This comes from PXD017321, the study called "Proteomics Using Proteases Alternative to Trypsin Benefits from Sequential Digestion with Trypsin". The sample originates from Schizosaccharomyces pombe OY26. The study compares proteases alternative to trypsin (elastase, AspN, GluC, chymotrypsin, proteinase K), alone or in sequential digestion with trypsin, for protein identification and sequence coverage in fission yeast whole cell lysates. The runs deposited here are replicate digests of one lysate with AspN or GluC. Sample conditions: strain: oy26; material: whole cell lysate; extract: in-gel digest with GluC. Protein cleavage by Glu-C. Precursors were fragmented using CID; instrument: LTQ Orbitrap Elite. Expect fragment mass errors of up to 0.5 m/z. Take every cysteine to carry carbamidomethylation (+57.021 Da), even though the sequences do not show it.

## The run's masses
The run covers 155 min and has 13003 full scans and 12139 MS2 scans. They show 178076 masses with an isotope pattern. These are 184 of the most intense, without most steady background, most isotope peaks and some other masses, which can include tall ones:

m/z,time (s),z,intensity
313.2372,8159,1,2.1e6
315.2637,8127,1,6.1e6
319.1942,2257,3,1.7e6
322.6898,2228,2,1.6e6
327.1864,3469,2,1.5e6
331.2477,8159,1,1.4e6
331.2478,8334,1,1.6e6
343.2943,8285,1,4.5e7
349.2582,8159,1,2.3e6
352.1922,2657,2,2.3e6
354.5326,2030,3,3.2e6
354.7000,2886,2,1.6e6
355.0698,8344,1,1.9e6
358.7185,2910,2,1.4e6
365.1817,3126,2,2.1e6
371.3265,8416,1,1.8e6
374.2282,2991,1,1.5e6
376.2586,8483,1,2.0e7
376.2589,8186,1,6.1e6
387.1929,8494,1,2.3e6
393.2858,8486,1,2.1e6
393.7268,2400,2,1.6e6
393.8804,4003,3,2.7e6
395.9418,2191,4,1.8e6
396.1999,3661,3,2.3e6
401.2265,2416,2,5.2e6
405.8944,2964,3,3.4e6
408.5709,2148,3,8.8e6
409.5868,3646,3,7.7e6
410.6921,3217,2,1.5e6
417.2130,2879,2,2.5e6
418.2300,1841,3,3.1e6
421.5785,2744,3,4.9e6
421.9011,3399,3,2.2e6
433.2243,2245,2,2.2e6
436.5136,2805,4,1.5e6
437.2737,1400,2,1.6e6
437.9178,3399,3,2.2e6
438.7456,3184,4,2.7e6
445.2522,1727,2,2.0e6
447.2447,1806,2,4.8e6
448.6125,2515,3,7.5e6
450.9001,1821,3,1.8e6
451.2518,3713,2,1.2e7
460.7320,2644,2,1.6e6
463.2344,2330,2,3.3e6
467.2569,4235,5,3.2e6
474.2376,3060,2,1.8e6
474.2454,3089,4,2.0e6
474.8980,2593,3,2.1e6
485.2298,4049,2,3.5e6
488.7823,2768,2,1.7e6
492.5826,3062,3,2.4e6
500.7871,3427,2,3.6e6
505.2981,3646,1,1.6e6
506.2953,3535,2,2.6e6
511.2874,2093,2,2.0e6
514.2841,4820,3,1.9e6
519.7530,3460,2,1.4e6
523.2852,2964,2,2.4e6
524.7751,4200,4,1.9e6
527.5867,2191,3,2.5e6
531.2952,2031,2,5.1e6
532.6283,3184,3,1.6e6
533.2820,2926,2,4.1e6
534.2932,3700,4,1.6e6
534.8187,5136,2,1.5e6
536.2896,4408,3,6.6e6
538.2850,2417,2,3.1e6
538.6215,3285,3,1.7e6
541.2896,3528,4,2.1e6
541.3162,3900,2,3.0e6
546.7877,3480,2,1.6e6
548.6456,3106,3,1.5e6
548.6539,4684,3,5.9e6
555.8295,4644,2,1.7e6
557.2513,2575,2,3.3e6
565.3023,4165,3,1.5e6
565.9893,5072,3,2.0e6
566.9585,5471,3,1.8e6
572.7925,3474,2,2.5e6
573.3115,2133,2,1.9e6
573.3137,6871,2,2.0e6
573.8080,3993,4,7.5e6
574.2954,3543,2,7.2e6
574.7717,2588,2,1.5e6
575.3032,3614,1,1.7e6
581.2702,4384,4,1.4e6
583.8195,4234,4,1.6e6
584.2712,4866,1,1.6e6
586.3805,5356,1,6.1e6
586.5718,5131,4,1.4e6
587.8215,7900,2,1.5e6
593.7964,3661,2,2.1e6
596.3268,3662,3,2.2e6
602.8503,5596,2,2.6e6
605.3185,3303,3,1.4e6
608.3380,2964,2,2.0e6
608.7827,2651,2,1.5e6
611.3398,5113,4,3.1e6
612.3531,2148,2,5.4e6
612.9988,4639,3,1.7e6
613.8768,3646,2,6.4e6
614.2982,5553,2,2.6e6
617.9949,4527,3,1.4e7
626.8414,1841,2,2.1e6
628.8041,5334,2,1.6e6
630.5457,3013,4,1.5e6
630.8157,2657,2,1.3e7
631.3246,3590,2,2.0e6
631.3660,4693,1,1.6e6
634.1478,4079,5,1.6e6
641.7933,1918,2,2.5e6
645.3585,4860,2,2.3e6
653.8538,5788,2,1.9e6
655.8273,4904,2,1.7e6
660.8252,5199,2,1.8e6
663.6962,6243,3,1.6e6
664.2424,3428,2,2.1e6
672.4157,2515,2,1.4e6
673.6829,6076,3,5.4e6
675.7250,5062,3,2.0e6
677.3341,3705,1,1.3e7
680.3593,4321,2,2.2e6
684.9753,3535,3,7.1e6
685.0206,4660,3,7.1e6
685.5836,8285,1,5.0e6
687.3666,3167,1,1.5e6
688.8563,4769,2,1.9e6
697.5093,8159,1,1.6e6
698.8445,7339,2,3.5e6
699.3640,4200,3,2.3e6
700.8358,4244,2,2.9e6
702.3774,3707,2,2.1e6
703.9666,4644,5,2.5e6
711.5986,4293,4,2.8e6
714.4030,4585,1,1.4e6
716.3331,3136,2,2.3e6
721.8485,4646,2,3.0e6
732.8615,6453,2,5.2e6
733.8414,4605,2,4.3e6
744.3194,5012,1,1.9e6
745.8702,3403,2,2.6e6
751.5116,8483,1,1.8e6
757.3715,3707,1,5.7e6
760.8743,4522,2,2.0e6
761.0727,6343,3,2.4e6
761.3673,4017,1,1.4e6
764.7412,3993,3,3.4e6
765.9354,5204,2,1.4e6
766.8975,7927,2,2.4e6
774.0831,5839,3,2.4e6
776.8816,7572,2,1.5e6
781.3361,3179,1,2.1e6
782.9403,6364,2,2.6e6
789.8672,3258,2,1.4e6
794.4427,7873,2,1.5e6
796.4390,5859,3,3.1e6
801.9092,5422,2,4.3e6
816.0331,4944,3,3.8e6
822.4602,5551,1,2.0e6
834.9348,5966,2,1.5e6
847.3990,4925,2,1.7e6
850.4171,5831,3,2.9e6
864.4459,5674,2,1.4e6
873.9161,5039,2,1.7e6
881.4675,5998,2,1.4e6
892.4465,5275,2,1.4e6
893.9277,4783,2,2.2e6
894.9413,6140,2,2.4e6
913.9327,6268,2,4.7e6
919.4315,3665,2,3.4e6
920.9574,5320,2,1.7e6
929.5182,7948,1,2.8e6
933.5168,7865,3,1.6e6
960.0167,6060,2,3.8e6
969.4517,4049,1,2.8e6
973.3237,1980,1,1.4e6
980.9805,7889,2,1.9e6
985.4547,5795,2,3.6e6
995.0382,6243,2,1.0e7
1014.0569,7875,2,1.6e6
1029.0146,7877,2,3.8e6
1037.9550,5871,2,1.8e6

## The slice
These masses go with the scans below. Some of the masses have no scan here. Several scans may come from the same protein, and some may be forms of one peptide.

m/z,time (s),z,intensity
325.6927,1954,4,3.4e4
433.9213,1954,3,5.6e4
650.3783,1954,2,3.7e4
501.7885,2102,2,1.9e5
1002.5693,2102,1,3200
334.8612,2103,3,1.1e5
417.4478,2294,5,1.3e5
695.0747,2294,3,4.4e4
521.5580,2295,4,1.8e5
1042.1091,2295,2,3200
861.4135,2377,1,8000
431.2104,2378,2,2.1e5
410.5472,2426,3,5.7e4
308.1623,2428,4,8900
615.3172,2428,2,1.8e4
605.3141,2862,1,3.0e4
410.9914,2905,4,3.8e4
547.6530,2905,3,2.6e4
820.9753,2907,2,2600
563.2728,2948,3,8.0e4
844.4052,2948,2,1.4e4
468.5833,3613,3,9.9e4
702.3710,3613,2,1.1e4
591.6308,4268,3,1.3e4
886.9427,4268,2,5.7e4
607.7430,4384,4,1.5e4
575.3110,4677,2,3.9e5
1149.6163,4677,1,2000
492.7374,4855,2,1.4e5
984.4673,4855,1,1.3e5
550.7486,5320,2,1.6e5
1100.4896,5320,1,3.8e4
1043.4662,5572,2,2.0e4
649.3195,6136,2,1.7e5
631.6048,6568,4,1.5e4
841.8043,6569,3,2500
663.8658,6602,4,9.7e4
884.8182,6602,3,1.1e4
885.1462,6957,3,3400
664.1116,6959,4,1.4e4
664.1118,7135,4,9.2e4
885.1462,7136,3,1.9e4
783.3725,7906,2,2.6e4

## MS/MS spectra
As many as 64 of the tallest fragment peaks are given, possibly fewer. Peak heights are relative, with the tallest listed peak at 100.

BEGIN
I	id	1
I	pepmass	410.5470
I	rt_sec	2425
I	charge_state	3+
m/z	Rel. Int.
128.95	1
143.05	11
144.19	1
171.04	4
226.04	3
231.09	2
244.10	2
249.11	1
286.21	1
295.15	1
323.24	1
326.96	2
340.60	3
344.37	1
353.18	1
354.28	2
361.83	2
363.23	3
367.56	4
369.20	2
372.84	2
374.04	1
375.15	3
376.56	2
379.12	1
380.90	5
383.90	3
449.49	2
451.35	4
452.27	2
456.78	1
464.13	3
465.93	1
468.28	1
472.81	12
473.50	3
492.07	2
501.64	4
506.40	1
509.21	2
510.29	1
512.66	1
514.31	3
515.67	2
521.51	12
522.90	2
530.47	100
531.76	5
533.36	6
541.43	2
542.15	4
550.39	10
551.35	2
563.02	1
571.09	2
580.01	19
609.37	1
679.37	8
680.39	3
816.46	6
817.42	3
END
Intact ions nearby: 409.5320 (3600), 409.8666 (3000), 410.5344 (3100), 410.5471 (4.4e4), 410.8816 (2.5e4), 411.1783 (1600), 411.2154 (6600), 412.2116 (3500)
Peak annotations:
a2	143.05
b2	171.04
y3	451.35
y7^2	472.81
y8-H2O^2	521.51
y8^2	530.47
y4	550.39
y9^2	580.01
y5	679.37
y6	816.46
y6+i	817.42
Match: AVDKHEVRFE
Posterior probability: 99%

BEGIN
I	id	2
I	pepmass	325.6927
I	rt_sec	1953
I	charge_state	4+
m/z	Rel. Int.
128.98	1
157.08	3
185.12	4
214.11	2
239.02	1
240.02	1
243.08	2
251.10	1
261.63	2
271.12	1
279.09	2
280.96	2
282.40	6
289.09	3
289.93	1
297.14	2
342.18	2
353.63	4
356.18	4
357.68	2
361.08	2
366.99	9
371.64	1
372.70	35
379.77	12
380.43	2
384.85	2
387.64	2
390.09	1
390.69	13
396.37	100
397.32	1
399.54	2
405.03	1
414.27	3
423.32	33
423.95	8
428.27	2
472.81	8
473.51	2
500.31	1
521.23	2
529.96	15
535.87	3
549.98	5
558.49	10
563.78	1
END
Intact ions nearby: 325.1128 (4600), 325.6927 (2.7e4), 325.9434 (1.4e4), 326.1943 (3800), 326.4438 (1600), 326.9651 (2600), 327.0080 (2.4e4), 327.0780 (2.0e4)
Peak annotations:
a2	157.08
b2	185.12
b4	356.18
y10-H2O^3 or y10-NH3^3	366.99
y10^3	372.70
y6^2	379.77
y11^3	396.37
y7-H2O^2	414.27
y7^2	423.32
y8^2	472.81
y9^2	529.96
y10^2	558.49
Match: IAGNVSARKRVE
Posterior probability: 95%

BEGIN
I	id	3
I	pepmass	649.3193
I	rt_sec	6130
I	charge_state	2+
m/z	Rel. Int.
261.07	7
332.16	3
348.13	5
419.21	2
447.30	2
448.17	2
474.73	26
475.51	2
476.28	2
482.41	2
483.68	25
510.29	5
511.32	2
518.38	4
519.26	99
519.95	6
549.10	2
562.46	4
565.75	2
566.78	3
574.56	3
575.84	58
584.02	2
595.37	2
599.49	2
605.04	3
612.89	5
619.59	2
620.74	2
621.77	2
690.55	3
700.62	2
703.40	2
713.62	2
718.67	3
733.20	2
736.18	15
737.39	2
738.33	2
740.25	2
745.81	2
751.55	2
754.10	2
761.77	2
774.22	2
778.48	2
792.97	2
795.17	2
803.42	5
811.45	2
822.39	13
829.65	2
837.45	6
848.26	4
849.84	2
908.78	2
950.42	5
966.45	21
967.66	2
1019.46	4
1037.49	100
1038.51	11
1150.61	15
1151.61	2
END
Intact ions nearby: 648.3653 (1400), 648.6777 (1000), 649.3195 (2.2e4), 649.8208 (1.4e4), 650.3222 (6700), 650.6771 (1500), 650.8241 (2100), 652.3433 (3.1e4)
Peak annotations:
y2	261.07
y3	332.16
b3	348.13
b8-H2O^2	474.73
b8^2	483.68
b9^2	519.26
b10^2 or y10-H2O^2	575.84
b6	736.18
y7	822.39
b7	837.45
y8	950.42
b8	966.45
b9-H2O	1019.46
b9	1037.49
b9+i	1038.51
b10	1150.61
Match: (ac)-SAFKPYTEALE
Posterior probability: 99%

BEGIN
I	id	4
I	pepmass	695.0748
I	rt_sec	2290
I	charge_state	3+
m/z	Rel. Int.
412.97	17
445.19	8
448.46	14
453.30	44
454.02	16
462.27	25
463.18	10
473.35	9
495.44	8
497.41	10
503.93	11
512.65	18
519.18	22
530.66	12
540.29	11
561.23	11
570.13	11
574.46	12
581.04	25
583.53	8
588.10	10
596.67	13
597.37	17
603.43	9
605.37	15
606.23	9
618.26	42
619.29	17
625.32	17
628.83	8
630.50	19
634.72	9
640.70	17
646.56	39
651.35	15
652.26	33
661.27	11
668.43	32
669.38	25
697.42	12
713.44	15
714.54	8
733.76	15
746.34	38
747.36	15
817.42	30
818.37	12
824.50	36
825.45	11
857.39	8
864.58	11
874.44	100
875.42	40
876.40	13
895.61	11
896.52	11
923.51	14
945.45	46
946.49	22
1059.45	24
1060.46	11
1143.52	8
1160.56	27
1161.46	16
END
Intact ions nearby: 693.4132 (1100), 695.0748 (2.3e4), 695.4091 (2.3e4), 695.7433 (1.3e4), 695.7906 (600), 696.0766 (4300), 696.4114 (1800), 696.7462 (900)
Peak annotations:
b8^2	412.97
b9^2	462.27
y9^2	473.35
b10-H2O^2	503.93
y4	519.18
b5	540.29
y11^2	581.04
b6	597.37
b12^2	605.37
y5	618.26
y5+i	619.29
y18^3	628.83
y12^2	630.50
y19^3	652.26
a7	668.43
y6	746.34
y6+i	747.36
y7	817.42
y7+i	818.37
b8	824.50
b8+i	825.45
y8-NH3	857.39
y17^2	864.58
y8	874.44
y8+i	875.42
a9 or b18-H2O^2	895.61
b9	923.51
y9	945.45
y9+i	946.49
y10	1059.45
y10+i	1060.46
y11-NH3	1143.52
y11	1160.56
y11+i	1161.46
Match: KARALGVKVTNAGAKVRSQE
Posterior probability: 99%

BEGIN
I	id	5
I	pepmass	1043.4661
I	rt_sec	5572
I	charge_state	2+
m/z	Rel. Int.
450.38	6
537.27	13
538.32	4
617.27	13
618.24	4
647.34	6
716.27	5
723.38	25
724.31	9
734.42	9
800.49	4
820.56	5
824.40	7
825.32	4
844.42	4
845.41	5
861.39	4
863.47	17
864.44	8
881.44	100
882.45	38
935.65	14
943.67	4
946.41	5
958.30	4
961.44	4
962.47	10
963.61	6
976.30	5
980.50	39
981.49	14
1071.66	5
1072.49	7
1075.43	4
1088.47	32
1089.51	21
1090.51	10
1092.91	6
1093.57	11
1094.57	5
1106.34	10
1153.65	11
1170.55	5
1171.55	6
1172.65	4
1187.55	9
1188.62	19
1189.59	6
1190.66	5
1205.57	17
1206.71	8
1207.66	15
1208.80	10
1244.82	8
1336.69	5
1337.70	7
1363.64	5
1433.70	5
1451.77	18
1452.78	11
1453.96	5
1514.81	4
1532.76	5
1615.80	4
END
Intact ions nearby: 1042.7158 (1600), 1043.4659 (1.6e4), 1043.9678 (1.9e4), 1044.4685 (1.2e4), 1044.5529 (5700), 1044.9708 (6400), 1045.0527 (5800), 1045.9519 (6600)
Peak annotations:
y4	450.38
y5	537.27
y5+i	538.32
b5-H2O	617.27
y6	723.38
y6+i	724.31
y7	824.40
y7+i	825.32
b7-H2O	861.39
y8-H2O	863.47
y8	881.44
y8+i	882.45
y9-H2O	962.47
y9-H2O+i	963.61
b8-NH3	976.30
y9	980.50
y9+i	981.49
b9-H2O	1088.47
y10	1093.57
y10+i	1094.57
b10-H2O	1187.55
b10-NH3	1188.62
b10	1205.57
b10+i	1206.71
y11	1207.66
y11+i	1208.80
y12	1336.69
b12	1363.64
y13-H2O	1433.70
y13	1451.77
y13+i	1452.78
b13-NH3	1532.76
Match: EIDNYDENLVGTWSSKSE
Posterior probability: 99%

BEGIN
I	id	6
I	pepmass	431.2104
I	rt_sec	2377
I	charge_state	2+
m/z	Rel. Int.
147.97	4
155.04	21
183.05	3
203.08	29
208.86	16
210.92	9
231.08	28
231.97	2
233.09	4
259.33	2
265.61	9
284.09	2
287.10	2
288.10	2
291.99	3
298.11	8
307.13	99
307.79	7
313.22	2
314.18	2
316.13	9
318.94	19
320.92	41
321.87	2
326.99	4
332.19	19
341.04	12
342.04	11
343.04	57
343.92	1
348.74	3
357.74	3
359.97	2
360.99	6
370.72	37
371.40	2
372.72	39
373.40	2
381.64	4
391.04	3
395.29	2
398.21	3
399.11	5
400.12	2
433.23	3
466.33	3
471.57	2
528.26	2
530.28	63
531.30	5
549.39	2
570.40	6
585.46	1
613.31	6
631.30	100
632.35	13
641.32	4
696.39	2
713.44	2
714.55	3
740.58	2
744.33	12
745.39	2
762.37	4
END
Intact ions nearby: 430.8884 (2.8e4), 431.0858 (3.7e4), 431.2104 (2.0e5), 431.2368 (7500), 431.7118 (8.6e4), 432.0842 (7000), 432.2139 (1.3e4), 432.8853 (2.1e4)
Peak annotations:
y1	147.97
a2	203.08
b2	231.08
y4^2	265.61
y5^2	316.13
b3	332.19
y3	433.23
y4	530.28
y4+i	531.30
y5-H2O	613.31
y5	631.30
y5+i	632.35
b6-H2O	696.39
b6	714.55
y6-H2O	744.33
y6	762.37
Match: VMTPREE
Posterior probability: 99%

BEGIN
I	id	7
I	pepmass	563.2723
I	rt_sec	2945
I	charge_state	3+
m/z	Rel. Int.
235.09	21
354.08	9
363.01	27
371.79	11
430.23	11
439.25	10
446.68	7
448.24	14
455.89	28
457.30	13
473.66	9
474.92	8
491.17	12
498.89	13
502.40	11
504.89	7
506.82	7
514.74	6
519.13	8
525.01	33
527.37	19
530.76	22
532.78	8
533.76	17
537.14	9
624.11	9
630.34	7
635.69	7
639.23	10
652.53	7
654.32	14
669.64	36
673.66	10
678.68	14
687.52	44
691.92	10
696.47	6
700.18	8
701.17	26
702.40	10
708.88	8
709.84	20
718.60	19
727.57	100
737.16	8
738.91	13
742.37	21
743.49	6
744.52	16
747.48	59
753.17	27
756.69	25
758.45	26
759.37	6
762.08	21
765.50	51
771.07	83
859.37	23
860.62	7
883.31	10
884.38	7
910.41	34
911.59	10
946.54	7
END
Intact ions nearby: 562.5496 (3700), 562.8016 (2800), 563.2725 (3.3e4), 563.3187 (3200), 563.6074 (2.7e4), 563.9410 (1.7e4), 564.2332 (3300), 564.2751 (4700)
Peak annotations:
y2	235.09
b8^2	371.79
y8^2	473.66
y11^2	630.34
b7-NH3 or b13^2	654.32
y12^2	687.52
y5	701.17
b14^2	727.57
b8	742.37
b8+i	743.49
y6	758.45
y6+i	759.37
y14^2	765.50
b15^2	771.07
y7	859.37
y8	946.54
Match: GTGVNKNASTGRYFSE
Posterior probability: 99%

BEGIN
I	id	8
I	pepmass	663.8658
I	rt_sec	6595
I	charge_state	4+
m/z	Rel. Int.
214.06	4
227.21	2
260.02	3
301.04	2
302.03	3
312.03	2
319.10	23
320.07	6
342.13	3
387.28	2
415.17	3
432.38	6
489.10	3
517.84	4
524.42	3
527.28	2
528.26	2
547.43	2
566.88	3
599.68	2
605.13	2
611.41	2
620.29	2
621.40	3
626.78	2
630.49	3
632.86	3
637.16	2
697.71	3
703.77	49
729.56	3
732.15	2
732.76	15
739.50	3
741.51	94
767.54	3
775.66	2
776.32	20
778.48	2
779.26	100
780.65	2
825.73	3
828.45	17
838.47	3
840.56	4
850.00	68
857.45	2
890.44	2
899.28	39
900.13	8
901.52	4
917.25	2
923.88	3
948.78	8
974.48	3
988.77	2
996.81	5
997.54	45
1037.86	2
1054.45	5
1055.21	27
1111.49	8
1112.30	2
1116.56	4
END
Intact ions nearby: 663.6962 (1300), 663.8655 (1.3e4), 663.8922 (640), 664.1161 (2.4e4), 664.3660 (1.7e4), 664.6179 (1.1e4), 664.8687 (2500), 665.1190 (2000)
Peak annotations:
b3-NH3	302.03
b3	319.10
b4-NH3	415.17
b4	432.38
b5-NH3	528.26
y5	630.49
y19^3	703.77
y6	729.56
y13^2	732.76
y20^3	741.51
b14^2 or y14^2	776.32
y21^3	779.26
a8	828.45
b8-H2O	838.47
y16^2	899.28
y8	901.52
y17^2	948.78
y18^2	997.54
Match: NGFILDPVVFSPQHTVGDVLKIKE
Posterior probability: 99%

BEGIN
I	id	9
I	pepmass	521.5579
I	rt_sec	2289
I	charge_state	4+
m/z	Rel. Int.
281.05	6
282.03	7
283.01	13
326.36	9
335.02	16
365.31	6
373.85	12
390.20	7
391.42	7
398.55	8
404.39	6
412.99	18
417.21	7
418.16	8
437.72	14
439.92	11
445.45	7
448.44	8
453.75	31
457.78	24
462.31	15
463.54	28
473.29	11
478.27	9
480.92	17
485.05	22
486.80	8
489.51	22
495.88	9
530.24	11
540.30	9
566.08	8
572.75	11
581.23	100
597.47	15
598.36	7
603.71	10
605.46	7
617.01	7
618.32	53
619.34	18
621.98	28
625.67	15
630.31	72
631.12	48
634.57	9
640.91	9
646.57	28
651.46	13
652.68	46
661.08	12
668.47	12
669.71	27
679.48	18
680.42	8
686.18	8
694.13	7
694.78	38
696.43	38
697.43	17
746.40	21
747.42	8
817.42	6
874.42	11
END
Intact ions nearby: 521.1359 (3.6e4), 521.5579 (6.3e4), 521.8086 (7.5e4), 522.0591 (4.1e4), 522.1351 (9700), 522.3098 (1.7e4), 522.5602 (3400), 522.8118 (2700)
Same neutral mass as scan 4, in a different charge state and at about the same time. Shared peaks include scan 4's y5, y6, y7, y8, y9^2, y11^2, y12^2 and y19^3.
Peak annotations:
y6^2	373.85
b8^2	412.99
b9^2	462.31
y13^3	463.54
y9^2	473.29
y10^2	530.24
b5	540.30
y11^2	581.23
b6	597.47
b6+i	598.36
b12^2	605.46
y5	618.32
y5+i	619.34
y12^2	630.31
y19^3	652.68
b14^2	669.71
b7-NH3	679.48
b7-NH3+i	680.42
y13^2	694.78
b7	696.43
b7+i	697.43
y6	746.40
y6+i	747.42
y7	817.42
y8	874.42
Match: KARALGVKVTNAGAKVRSQE
Posterior probability: 99%

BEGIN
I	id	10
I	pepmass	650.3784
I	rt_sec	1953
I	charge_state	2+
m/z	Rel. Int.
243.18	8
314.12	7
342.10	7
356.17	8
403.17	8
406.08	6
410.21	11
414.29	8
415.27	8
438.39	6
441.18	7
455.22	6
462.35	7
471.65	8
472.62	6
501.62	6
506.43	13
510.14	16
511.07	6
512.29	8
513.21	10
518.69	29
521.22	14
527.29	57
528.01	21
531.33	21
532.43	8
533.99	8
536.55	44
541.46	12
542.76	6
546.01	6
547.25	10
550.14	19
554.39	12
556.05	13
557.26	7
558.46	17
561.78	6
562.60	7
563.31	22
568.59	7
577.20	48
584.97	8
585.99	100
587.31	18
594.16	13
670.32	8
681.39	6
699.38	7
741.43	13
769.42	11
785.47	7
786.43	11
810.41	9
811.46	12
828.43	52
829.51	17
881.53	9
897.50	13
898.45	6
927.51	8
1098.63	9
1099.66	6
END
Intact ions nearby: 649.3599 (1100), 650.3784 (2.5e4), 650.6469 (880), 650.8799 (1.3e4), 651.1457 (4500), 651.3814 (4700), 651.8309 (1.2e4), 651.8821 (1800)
Peak annotations:
b4	356.17
y3	403.17
b5-NH3	438.39
b5	455.22
b10^2	527.29
y4	531.33
y4+i	532.43
y10^2	558.46
b11^2	577.20
y11^2	594.16
y5-NH3	670.32
y6-NH3 or a8	741.43
b8	769.42
y7-NH3	828.43
y7-NH3+i	829.51
b9	897.50
b9+i	898.45
y8-NH3	927.51
y10-NH3	1098.63
y10-NH3+i	1099.66
Match: IAGNVSARKRVE
Posterior probability: 99%

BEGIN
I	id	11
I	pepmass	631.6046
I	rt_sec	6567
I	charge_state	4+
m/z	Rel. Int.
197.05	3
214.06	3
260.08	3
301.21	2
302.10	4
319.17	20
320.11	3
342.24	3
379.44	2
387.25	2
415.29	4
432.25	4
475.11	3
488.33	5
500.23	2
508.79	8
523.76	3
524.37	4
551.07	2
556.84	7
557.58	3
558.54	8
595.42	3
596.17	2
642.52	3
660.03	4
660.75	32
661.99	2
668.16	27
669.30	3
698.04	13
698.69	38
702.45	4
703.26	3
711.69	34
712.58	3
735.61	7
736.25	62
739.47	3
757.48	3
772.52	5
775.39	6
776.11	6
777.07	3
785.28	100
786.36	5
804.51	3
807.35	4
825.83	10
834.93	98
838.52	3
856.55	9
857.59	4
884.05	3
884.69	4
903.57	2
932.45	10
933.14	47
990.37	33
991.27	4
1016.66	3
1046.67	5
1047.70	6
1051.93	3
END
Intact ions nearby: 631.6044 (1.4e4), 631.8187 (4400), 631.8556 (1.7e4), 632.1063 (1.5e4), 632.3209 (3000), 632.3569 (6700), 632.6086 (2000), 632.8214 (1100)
Against scan 8, this peptide measures about 129.04 Da lighter. Recurring here: scan 8's b3 and b4. Shifted by that mass, divided by the ion's charge: that scan's y8 to 772.52 (y7 here), y13^2 to 668.16 (y12^2 here), y16^2 to 834.93 (y15^2 here), y17^2 to 884.05 (y16^2 here), y19^3 to 660.75 (y18^3 here).
Peak annotations:
b3	319.17
b4-NH3	415.29
b4	432.25
y18^3	660.75
y12^2	668.16
y19^3	698.04
y13^2	711.69
y20^3	736.25
b7-H2O	739.47
b7	757.48
y7	772.52
y14^2	785.28
y15-H2O^2 or y15-NH3^2	825.83
y15^2	834.93
b8-H2O	838.52
b8	856.55
b8+i	857.59
y16^2	884.05
y17^2	932.45
y18^2	990.37
y19^2	1046.67
Match: NGFILDPVVFSPQHTVGDVLKIK
Posterior probability: 99%

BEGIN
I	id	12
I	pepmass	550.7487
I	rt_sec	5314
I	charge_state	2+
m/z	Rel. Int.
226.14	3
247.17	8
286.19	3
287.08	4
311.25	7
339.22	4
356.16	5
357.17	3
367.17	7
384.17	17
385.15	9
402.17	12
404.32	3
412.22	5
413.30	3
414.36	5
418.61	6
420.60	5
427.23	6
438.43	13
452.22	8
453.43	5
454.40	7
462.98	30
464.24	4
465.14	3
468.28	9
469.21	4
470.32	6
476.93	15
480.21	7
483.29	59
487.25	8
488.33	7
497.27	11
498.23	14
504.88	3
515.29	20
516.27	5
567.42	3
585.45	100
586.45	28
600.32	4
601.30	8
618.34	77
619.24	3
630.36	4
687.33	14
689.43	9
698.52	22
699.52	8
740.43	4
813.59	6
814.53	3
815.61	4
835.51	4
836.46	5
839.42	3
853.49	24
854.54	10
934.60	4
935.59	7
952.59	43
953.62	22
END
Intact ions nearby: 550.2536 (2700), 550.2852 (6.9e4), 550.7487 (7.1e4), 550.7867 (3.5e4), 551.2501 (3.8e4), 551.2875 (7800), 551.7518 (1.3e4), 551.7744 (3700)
Peak annotations:
b3	286.19
y2	311.25
y3	412.22
b4	414.36
y4	483.29
b6-H2O	600.32
b6-NH3	601.30
b6	618.34
b6+i	619.24
y5	630.36
y6	687.33
b7	689.43
b9-H2O	935.59
Match: GDIQGFATYE
Posterior probability: 99%

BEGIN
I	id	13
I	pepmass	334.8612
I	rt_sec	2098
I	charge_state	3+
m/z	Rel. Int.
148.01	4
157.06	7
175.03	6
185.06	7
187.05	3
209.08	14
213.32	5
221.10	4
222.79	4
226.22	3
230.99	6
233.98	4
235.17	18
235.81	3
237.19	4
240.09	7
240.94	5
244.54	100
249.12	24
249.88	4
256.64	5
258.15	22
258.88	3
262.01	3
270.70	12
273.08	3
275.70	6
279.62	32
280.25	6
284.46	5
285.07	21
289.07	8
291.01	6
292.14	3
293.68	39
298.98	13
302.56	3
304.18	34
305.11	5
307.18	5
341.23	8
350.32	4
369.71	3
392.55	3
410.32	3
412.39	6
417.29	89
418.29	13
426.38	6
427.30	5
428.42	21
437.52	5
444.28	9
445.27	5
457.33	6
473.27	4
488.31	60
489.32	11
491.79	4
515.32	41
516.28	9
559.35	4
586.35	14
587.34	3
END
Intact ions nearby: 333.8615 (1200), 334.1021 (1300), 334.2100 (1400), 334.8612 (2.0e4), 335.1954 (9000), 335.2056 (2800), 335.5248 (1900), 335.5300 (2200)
Peak annotations:
y1	148.01
y3^2	209.08
y4^2	244.54
b5-H2O^2	249.12
b5^2	258.15
b6^2	293.68
y2	304.18
y3	417.29
y3+i	418.29
b8^2	428.42
b4	444.28
y4	488.31
y4+i	489.32
b5	515.32
b5+i	516.28
y5	559.35
b6	586.35
b6+i	587.34
Match: LRSSAAIRE
Posterior probability: 99%

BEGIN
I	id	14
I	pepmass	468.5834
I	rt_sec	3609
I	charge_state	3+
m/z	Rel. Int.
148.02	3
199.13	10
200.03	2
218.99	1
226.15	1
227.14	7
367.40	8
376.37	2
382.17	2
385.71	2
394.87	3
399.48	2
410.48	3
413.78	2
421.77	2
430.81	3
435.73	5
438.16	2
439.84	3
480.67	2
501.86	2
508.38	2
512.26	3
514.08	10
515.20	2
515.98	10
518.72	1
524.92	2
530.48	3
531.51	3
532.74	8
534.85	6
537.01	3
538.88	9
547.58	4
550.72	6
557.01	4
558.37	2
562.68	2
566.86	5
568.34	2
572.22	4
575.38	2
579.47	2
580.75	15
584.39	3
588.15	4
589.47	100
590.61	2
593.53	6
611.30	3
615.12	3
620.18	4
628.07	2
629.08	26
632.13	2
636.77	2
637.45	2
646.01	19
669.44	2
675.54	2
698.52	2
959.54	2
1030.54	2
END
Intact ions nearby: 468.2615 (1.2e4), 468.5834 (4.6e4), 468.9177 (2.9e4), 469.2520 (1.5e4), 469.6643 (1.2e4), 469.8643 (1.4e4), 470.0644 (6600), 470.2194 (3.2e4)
Peak annotations:
y1	148.02
a2	199.13
b2	227.14
y9^2	532.74
y10-NH3^2 or y10-H2O^2	580.75
y10^2	589.47
b10^2	593.53
b11^2	629.08
y11^2	646.01
Match: LLLMHNKTYAAE
Posterior probability: 90%

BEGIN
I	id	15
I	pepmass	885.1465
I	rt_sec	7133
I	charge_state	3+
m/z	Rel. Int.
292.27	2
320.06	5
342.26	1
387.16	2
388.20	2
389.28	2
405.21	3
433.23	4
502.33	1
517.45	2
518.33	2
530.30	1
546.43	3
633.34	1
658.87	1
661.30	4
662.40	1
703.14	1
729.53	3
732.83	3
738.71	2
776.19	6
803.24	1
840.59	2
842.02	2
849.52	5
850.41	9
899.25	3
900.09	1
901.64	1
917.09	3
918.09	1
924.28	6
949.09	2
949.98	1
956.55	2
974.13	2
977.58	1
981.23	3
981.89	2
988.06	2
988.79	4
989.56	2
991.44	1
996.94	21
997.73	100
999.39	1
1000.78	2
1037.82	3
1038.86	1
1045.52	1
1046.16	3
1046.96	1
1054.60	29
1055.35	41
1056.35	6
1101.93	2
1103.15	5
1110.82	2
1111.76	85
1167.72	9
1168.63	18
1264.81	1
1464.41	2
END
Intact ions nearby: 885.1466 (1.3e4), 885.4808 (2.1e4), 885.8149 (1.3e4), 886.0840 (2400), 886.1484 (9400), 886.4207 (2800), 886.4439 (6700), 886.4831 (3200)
Peak annotations:
b3	320.06
a4	405.21
b4	433.23
a5	518.33
b5	546.43
b6	661.30
b6+i	662.40
y6	729.53
y14^2	776.19
y15^2	849.52
y16^2	899.25
y18-H2O^2	988.06
y18^2	996.94
y19^2	1054.60
y21^2	1167.72
Match: N(deam)GFILDPVVFSPQHTVGDVLKIKE
Posterior probability: 95%

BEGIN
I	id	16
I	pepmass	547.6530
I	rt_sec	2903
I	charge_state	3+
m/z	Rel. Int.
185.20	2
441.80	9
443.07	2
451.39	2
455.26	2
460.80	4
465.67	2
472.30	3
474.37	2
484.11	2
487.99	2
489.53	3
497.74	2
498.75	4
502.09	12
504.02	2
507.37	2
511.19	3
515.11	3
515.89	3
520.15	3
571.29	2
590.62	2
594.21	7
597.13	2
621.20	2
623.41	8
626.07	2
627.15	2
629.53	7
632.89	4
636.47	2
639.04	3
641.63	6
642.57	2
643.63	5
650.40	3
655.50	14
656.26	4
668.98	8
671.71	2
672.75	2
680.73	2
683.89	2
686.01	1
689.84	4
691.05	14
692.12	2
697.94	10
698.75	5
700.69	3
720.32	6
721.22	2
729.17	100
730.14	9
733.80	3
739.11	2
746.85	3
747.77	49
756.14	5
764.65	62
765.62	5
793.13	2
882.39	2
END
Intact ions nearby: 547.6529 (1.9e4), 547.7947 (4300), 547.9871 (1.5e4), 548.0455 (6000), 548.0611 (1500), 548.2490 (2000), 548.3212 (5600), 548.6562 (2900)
Against scan 10, this peptide measures about 341.19 Da heavier. Moved by the same mass, divided by the ion's charge: scan 10's b10^2 to 697.94 (b13^2 here), b11^2 to 747.77 (b14^2 here), y10^2 to 729.17 (y13^2 here), y11^2 to 764.65 (y14^2 here).
Peak annotations:
b2	185.20
y11^2	643.63
b13^2	697.94
y13^2	729.17
b14^2	747.77
y14^2	764.65
Match: IAGNVSARKRVEIVE
Posterior probability: 99%

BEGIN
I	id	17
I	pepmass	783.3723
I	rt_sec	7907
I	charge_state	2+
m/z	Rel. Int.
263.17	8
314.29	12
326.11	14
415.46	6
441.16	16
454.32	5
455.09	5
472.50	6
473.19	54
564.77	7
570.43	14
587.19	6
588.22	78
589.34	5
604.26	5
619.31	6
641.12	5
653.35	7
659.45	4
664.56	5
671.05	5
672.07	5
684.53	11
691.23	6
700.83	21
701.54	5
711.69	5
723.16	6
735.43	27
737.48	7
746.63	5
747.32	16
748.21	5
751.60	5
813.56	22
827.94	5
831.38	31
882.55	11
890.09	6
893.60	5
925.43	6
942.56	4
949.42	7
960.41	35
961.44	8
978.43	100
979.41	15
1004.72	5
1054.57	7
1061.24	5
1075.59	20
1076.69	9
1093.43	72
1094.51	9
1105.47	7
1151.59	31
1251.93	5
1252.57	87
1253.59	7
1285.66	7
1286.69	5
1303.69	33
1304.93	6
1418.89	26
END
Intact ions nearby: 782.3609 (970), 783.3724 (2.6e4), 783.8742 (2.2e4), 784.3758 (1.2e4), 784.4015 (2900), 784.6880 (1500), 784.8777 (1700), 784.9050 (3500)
Peak annotations:
y2	263.17
b3	314.29
b4	415.46
b5-H2O	454.32
b5	472.50
y4	473.19
y5-H2O	570.43
y5	588.22
y5+i	589.34
b7	684.53
y6	735.43
b8-H2O	813.56
b8	831.38
y7	882.55
b9-H2O	960.41
b9-H2O+i	961.44
b9	978.43
b9+i	979.41
b10-H2O	1075.59
b10-H2O+i	1076.69
b10	1093.43
y10	1151.59
y11	1252.57
y11+i	1253.59
b12-H2O	1285.66
b12-H2O+i	1286.69
b12	1303.69
b13	1418.89
Match: TVLTGPDFFDPLDE
Posterior probability: 99%

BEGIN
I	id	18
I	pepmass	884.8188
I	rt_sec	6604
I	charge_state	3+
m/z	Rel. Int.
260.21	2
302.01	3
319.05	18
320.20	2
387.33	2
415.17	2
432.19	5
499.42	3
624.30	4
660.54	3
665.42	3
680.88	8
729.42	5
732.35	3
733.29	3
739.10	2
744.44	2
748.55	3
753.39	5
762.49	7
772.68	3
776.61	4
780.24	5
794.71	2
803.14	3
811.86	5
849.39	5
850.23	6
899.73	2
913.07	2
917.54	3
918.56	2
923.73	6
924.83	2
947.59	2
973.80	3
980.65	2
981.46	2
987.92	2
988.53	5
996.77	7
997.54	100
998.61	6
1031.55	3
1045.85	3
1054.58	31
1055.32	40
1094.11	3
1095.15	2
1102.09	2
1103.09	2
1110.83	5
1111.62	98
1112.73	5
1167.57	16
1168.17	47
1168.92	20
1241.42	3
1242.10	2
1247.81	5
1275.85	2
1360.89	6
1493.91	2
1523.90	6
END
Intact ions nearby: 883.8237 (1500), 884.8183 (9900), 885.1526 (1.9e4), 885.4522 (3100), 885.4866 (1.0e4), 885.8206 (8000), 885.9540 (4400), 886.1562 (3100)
Same neutral mass as scan 8, in a different charge state and at about the same time. The peaks in common include scan 8's b3, b4, y6, y13^2 and y18^2.
Peak annotations:
b3-NH3	302.01
b3	319.05
b4-NH3	415.17
b4	432.19
y6	729.42
y13^2	732.35
y15^2	849.39
y18^2	997.54
y19^2	1054.58
y21^2	1167.57
y22^2	1241.42
Match: NGFILDPVVFSPQHTVGDVLKIKE
Posterior probability: 90%

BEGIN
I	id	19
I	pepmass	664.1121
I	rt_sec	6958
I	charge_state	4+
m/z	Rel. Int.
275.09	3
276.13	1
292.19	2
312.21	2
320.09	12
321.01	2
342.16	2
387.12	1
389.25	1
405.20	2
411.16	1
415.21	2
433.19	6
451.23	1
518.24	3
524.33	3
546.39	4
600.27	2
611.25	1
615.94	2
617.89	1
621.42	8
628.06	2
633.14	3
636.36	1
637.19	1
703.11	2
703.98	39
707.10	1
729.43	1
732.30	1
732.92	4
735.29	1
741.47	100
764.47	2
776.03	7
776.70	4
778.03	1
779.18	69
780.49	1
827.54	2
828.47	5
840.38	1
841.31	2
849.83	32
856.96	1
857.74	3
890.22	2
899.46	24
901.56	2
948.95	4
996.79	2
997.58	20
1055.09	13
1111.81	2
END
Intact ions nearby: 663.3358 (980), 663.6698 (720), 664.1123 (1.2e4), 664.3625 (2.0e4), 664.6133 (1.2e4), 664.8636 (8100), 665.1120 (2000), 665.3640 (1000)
The same neutral mass as scan 15, in a different charge state, but 3 min earlier. The peaks in common include scan 15's b3, b4, b5, y14^2, y15^2 and y16^2.
Peak annotations:
b3	320.09
a4	405.20
b4-H2O	415.21
b4	433.19
b5	546.39
y20^3 or b7-NH3	741.47
y14^2	776.03
y21^3	779.18
y15^2	849.83
y16-H2O^2	890.22
y16^2	899.46
y17^2	948.95
Match: N(deam)GFILDPVVFSPQHTVGDVLKIKE
Posterior probability: 85%

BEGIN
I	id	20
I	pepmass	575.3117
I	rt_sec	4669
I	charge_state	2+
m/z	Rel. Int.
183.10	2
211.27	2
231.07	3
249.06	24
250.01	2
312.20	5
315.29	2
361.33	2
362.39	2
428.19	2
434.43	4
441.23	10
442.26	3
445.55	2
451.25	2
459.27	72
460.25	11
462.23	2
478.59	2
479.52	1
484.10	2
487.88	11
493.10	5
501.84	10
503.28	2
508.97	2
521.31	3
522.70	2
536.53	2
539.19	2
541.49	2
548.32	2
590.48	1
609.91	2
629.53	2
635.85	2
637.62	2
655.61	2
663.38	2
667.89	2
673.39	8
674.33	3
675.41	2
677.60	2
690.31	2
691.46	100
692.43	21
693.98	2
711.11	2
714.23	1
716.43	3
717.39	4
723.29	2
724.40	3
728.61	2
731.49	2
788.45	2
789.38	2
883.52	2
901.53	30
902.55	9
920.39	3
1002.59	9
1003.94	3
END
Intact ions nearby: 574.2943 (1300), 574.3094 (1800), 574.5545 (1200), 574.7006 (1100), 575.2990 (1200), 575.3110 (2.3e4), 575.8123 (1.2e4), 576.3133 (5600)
Peak annotations:
y2-H2O	231.07
y2	249.06
y4-H2O	441.23
y4	459.27
y4+i	460.25
b10^2	501.84
b5	521.31
b7-H2O	673.39
b7	691.46
b7+i	692.43
y7	716.43
b8	788.45
b9	901.53
b9+i	902.55
y9	920.39
b10	1002.59
Match: TKGFSGIPITE
Posterior probability: 99%

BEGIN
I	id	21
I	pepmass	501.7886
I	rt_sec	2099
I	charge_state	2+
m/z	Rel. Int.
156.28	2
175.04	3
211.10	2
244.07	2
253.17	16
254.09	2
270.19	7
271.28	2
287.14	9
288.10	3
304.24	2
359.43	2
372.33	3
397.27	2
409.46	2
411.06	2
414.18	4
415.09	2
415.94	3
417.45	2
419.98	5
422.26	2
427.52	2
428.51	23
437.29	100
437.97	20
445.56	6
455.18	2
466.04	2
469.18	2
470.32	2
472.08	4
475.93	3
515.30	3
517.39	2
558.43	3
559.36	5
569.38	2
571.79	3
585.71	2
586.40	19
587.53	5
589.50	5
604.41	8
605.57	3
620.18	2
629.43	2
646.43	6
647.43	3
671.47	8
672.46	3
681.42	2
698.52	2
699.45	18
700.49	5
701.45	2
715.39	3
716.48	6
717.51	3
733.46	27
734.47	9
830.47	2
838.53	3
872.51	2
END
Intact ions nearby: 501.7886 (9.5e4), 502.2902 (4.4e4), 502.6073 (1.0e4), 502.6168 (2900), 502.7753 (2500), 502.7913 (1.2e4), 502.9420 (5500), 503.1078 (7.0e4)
Same neutral mass as scan 13, at another charge and at about the same time. Shared peaks include scan 13's b5, b6, b8^2, y2 and y5.
Peak annotations:
b2-NH3	253.17
b2	270.19
y2-NH3	287.14
y2	304.24
b8^2	428.51
b5	515.30
a6	558.43
y5	559.36
b6	586.40
b6+i	587.53
y6	646.43
y6+i	647.43
a7	671.47
b7	699.45
b7+i	700.49
y7-H2O	715.39
y7-NH3	716.48
y7-NH3+i	717.51
y7	733.46
y7+i	734.47
b8-NH3	838.53
y8-NH3	872.51
Match: LRSSAAIRE
Posterior probability: 99%

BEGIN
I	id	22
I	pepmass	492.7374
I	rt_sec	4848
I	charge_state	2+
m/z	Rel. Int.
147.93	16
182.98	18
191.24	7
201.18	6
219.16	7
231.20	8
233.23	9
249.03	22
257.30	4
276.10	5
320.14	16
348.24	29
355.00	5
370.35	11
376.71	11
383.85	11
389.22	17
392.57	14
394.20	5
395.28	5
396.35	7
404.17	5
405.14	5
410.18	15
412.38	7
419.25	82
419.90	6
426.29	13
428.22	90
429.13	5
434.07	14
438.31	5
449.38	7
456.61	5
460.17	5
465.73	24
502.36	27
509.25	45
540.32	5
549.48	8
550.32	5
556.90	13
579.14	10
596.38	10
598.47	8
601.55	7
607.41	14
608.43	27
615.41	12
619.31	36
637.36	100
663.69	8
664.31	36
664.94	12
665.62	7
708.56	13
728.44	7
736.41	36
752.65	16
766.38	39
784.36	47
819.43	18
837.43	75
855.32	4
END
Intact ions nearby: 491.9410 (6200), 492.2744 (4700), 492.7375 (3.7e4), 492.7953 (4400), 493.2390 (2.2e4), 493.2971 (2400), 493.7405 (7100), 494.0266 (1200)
Relative to scan 3, the neutral mass is about 313.16 Da lighter. Recurring here: that scan's b3, b6 and b7. Moved by the same mass: scan 3's y7 to 509.25 (y4 here), y8 to 637.36 (y5 here).
Peak annotations:
y1	147.93
b2	201.18
y2-H2O	231.20
y2	249.03
a3	320.14
b3	348.24
y6-H2O^2	383.85
y3-H2O	394.20
b7^2 or y7-H2O^2	419.25
y7^2	428.22
y4	509.25
y5	637.36
b6	736.41
y6	784.36
b7-H2O	819.43
b7	837.43
Match: (ac)-SAFKPYTE
Posterior probability: 99%

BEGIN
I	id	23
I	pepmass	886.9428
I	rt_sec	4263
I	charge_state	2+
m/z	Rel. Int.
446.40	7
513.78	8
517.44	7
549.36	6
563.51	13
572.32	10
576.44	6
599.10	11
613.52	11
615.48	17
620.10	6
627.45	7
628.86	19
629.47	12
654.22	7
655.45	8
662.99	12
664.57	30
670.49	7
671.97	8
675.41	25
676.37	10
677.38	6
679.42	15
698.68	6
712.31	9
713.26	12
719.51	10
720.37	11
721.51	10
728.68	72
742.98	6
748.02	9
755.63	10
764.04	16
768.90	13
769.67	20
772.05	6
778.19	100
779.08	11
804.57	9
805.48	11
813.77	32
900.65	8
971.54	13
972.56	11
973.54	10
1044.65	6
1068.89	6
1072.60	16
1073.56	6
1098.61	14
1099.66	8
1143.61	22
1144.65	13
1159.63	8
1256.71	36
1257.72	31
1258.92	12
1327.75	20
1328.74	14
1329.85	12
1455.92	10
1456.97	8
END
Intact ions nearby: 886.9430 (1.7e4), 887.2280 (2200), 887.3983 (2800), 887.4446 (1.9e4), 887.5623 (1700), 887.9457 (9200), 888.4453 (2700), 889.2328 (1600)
Peak annotations:
y4	446.40
y5	517.44
b11^2	572.32
b12^2	628.86
b13^2	664.57
b6	675.41
b6+i	676.37
b14^2	728.68
y15^2	772.05
b15^2	778.19
b16^2	813.77
b8	900.65
b9	971.54
a10	1044.65
b10	1072.60
b10+i	1073.56
y11	1098.61
y11+i	1099.66
b11	1143.61
b11+i	1144.65
b12	1256.71
b12+i	1257.72
b13	1327.75
b13+i	1328.74
b14	1455.92
b14+i	1456.97
Match: VMACGRPQATAIAQVAE
Posterior probability: 99%

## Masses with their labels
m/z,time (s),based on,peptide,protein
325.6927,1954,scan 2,IAGNVSARKRVE,rpl3202
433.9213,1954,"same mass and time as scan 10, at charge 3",IAGNVSARKRVE,rpl3202
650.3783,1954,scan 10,IAGNVSARKRVE,rpl3202
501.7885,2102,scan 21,LRSSAAIRE,gua1
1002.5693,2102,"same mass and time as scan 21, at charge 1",LRSSAAIRE,gua1
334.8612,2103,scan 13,LRSSAAIRE,gua1
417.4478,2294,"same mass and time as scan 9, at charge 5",KARALGVKVTNAGAKVRSQE,rpl3202 (or a close relative)
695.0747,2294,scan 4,KARALGVKVTNAGAKVRSQE,rpl3202 (or a close relative)
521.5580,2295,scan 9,KARALGVKVTNAGAKVRSQE,rpl3202 (or a close relative)
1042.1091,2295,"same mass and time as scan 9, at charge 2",KARALGVKVTNAGAKVRSQE,rpl3202 (or a close relative)
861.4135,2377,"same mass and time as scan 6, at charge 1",VMTPREE,gua1
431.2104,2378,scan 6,VMTPREE,gua1
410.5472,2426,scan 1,AVDKHEVRFE,gua1
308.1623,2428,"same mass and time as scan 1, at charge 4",AVDKHEVRFE,gua1
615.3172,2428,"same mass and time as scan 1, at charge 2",AVDKHEVRFE,gua1
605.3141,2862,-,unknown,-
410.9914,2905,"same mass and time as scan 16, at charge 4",IAGNVSARKRVEIVE,rpl3202
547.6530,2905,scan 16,IAGNVSARKRVEIVE,rpl3202
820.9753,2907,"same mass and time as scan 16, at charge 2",IAGNVSARKRVEIVE,rpl3202
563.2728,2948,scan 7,GTGVNKNASTGRYFSE,gua1
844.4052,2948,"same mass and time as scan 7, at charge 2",GTGVNKNASTGRYFSE,gua1
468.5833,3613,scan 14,LLLMHNKTYAAE,rpl3202 (or a close relative)
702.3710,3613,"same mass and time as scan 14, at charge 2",LLLMHNKTYAAE,rpl3202 (or a close relative)
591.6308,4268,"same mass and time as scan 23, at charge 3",VMACGRPQATAIAQVAE,gua1
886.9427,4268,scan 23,VMACGRPQATAIAQVAE,gua1
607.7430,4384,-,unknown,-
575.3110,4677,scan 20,TKGFSGIPITE,gua1
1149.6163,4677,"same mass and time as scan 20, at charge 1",TKGFSGIPITE,gua1
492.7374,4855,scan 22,(ac)-SAFKPYTE,gua1
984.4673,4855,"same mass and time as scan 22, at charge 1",(ac)-SAFKPYTE,gua1
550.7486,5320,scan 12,GDIQGFATYE,gua1
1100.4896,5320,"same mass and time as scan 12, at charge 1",GDIQGFATYE,gua1
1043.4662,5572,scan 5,EIDNYDENLVGTWSSKSE,rot1
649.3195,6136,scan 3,(ac)-SAFKPYTEALE,gua1
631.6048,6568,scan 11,NGFILDPVVFSPQHTVGDVLKIK,gua1
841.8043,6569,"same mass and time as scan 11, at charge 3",NGFILDPVVFSPQHTVGDVLKIK,gua1
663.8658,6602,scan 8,NGFILDPVVFSPQHTVGDVLKIKE,gua1
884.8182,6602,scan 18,NGFILDPVVFSPQHTVGDVLKIKE,gua1
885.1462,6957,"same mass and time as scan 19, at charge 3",N(deam)GFILDPVVFSPQHTVGDVLKIKE,gua1
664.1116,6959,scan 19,N(deam)GFILDPVVFSPQHTVGDVLKIKE,gua1
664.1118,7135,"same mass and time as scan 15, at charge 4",N(deam)GFILDPVVFSPQHTVGDVLKIKE,gua1
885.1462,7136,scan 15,N(deam)GFILDPVVFSPQHTVGDVLKIKE,gua1
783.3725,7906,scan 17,TVLTGPDFFDPLDE,rot1

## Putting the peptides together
- Scans 1, 3, 6, 7, 8, 11, 12, 13, 15, 18, 19, 20, 21, 22 and 23: 11 peptides of Inosine-5'-monophosphate dehydrogenase (gua1, O14344). These scans cover residues 2-12, 119-153, 183-189, 342-358, 428-443 and 492-520 of its 524 residues.
- Scans 2, 4, 9, 10, 14 and 16: 4 peptides of Large ribosomal subunit protein eL32A (rpl3202, P79015). These scans cover residues 81-127 of its 127 residues. 2 of the peptides could also come from a close relative.
- Scans 5 and 17: 2 peptides of Protein rot1 (rot1, O14103). These scans cover residues 22-53 of its 232 residues.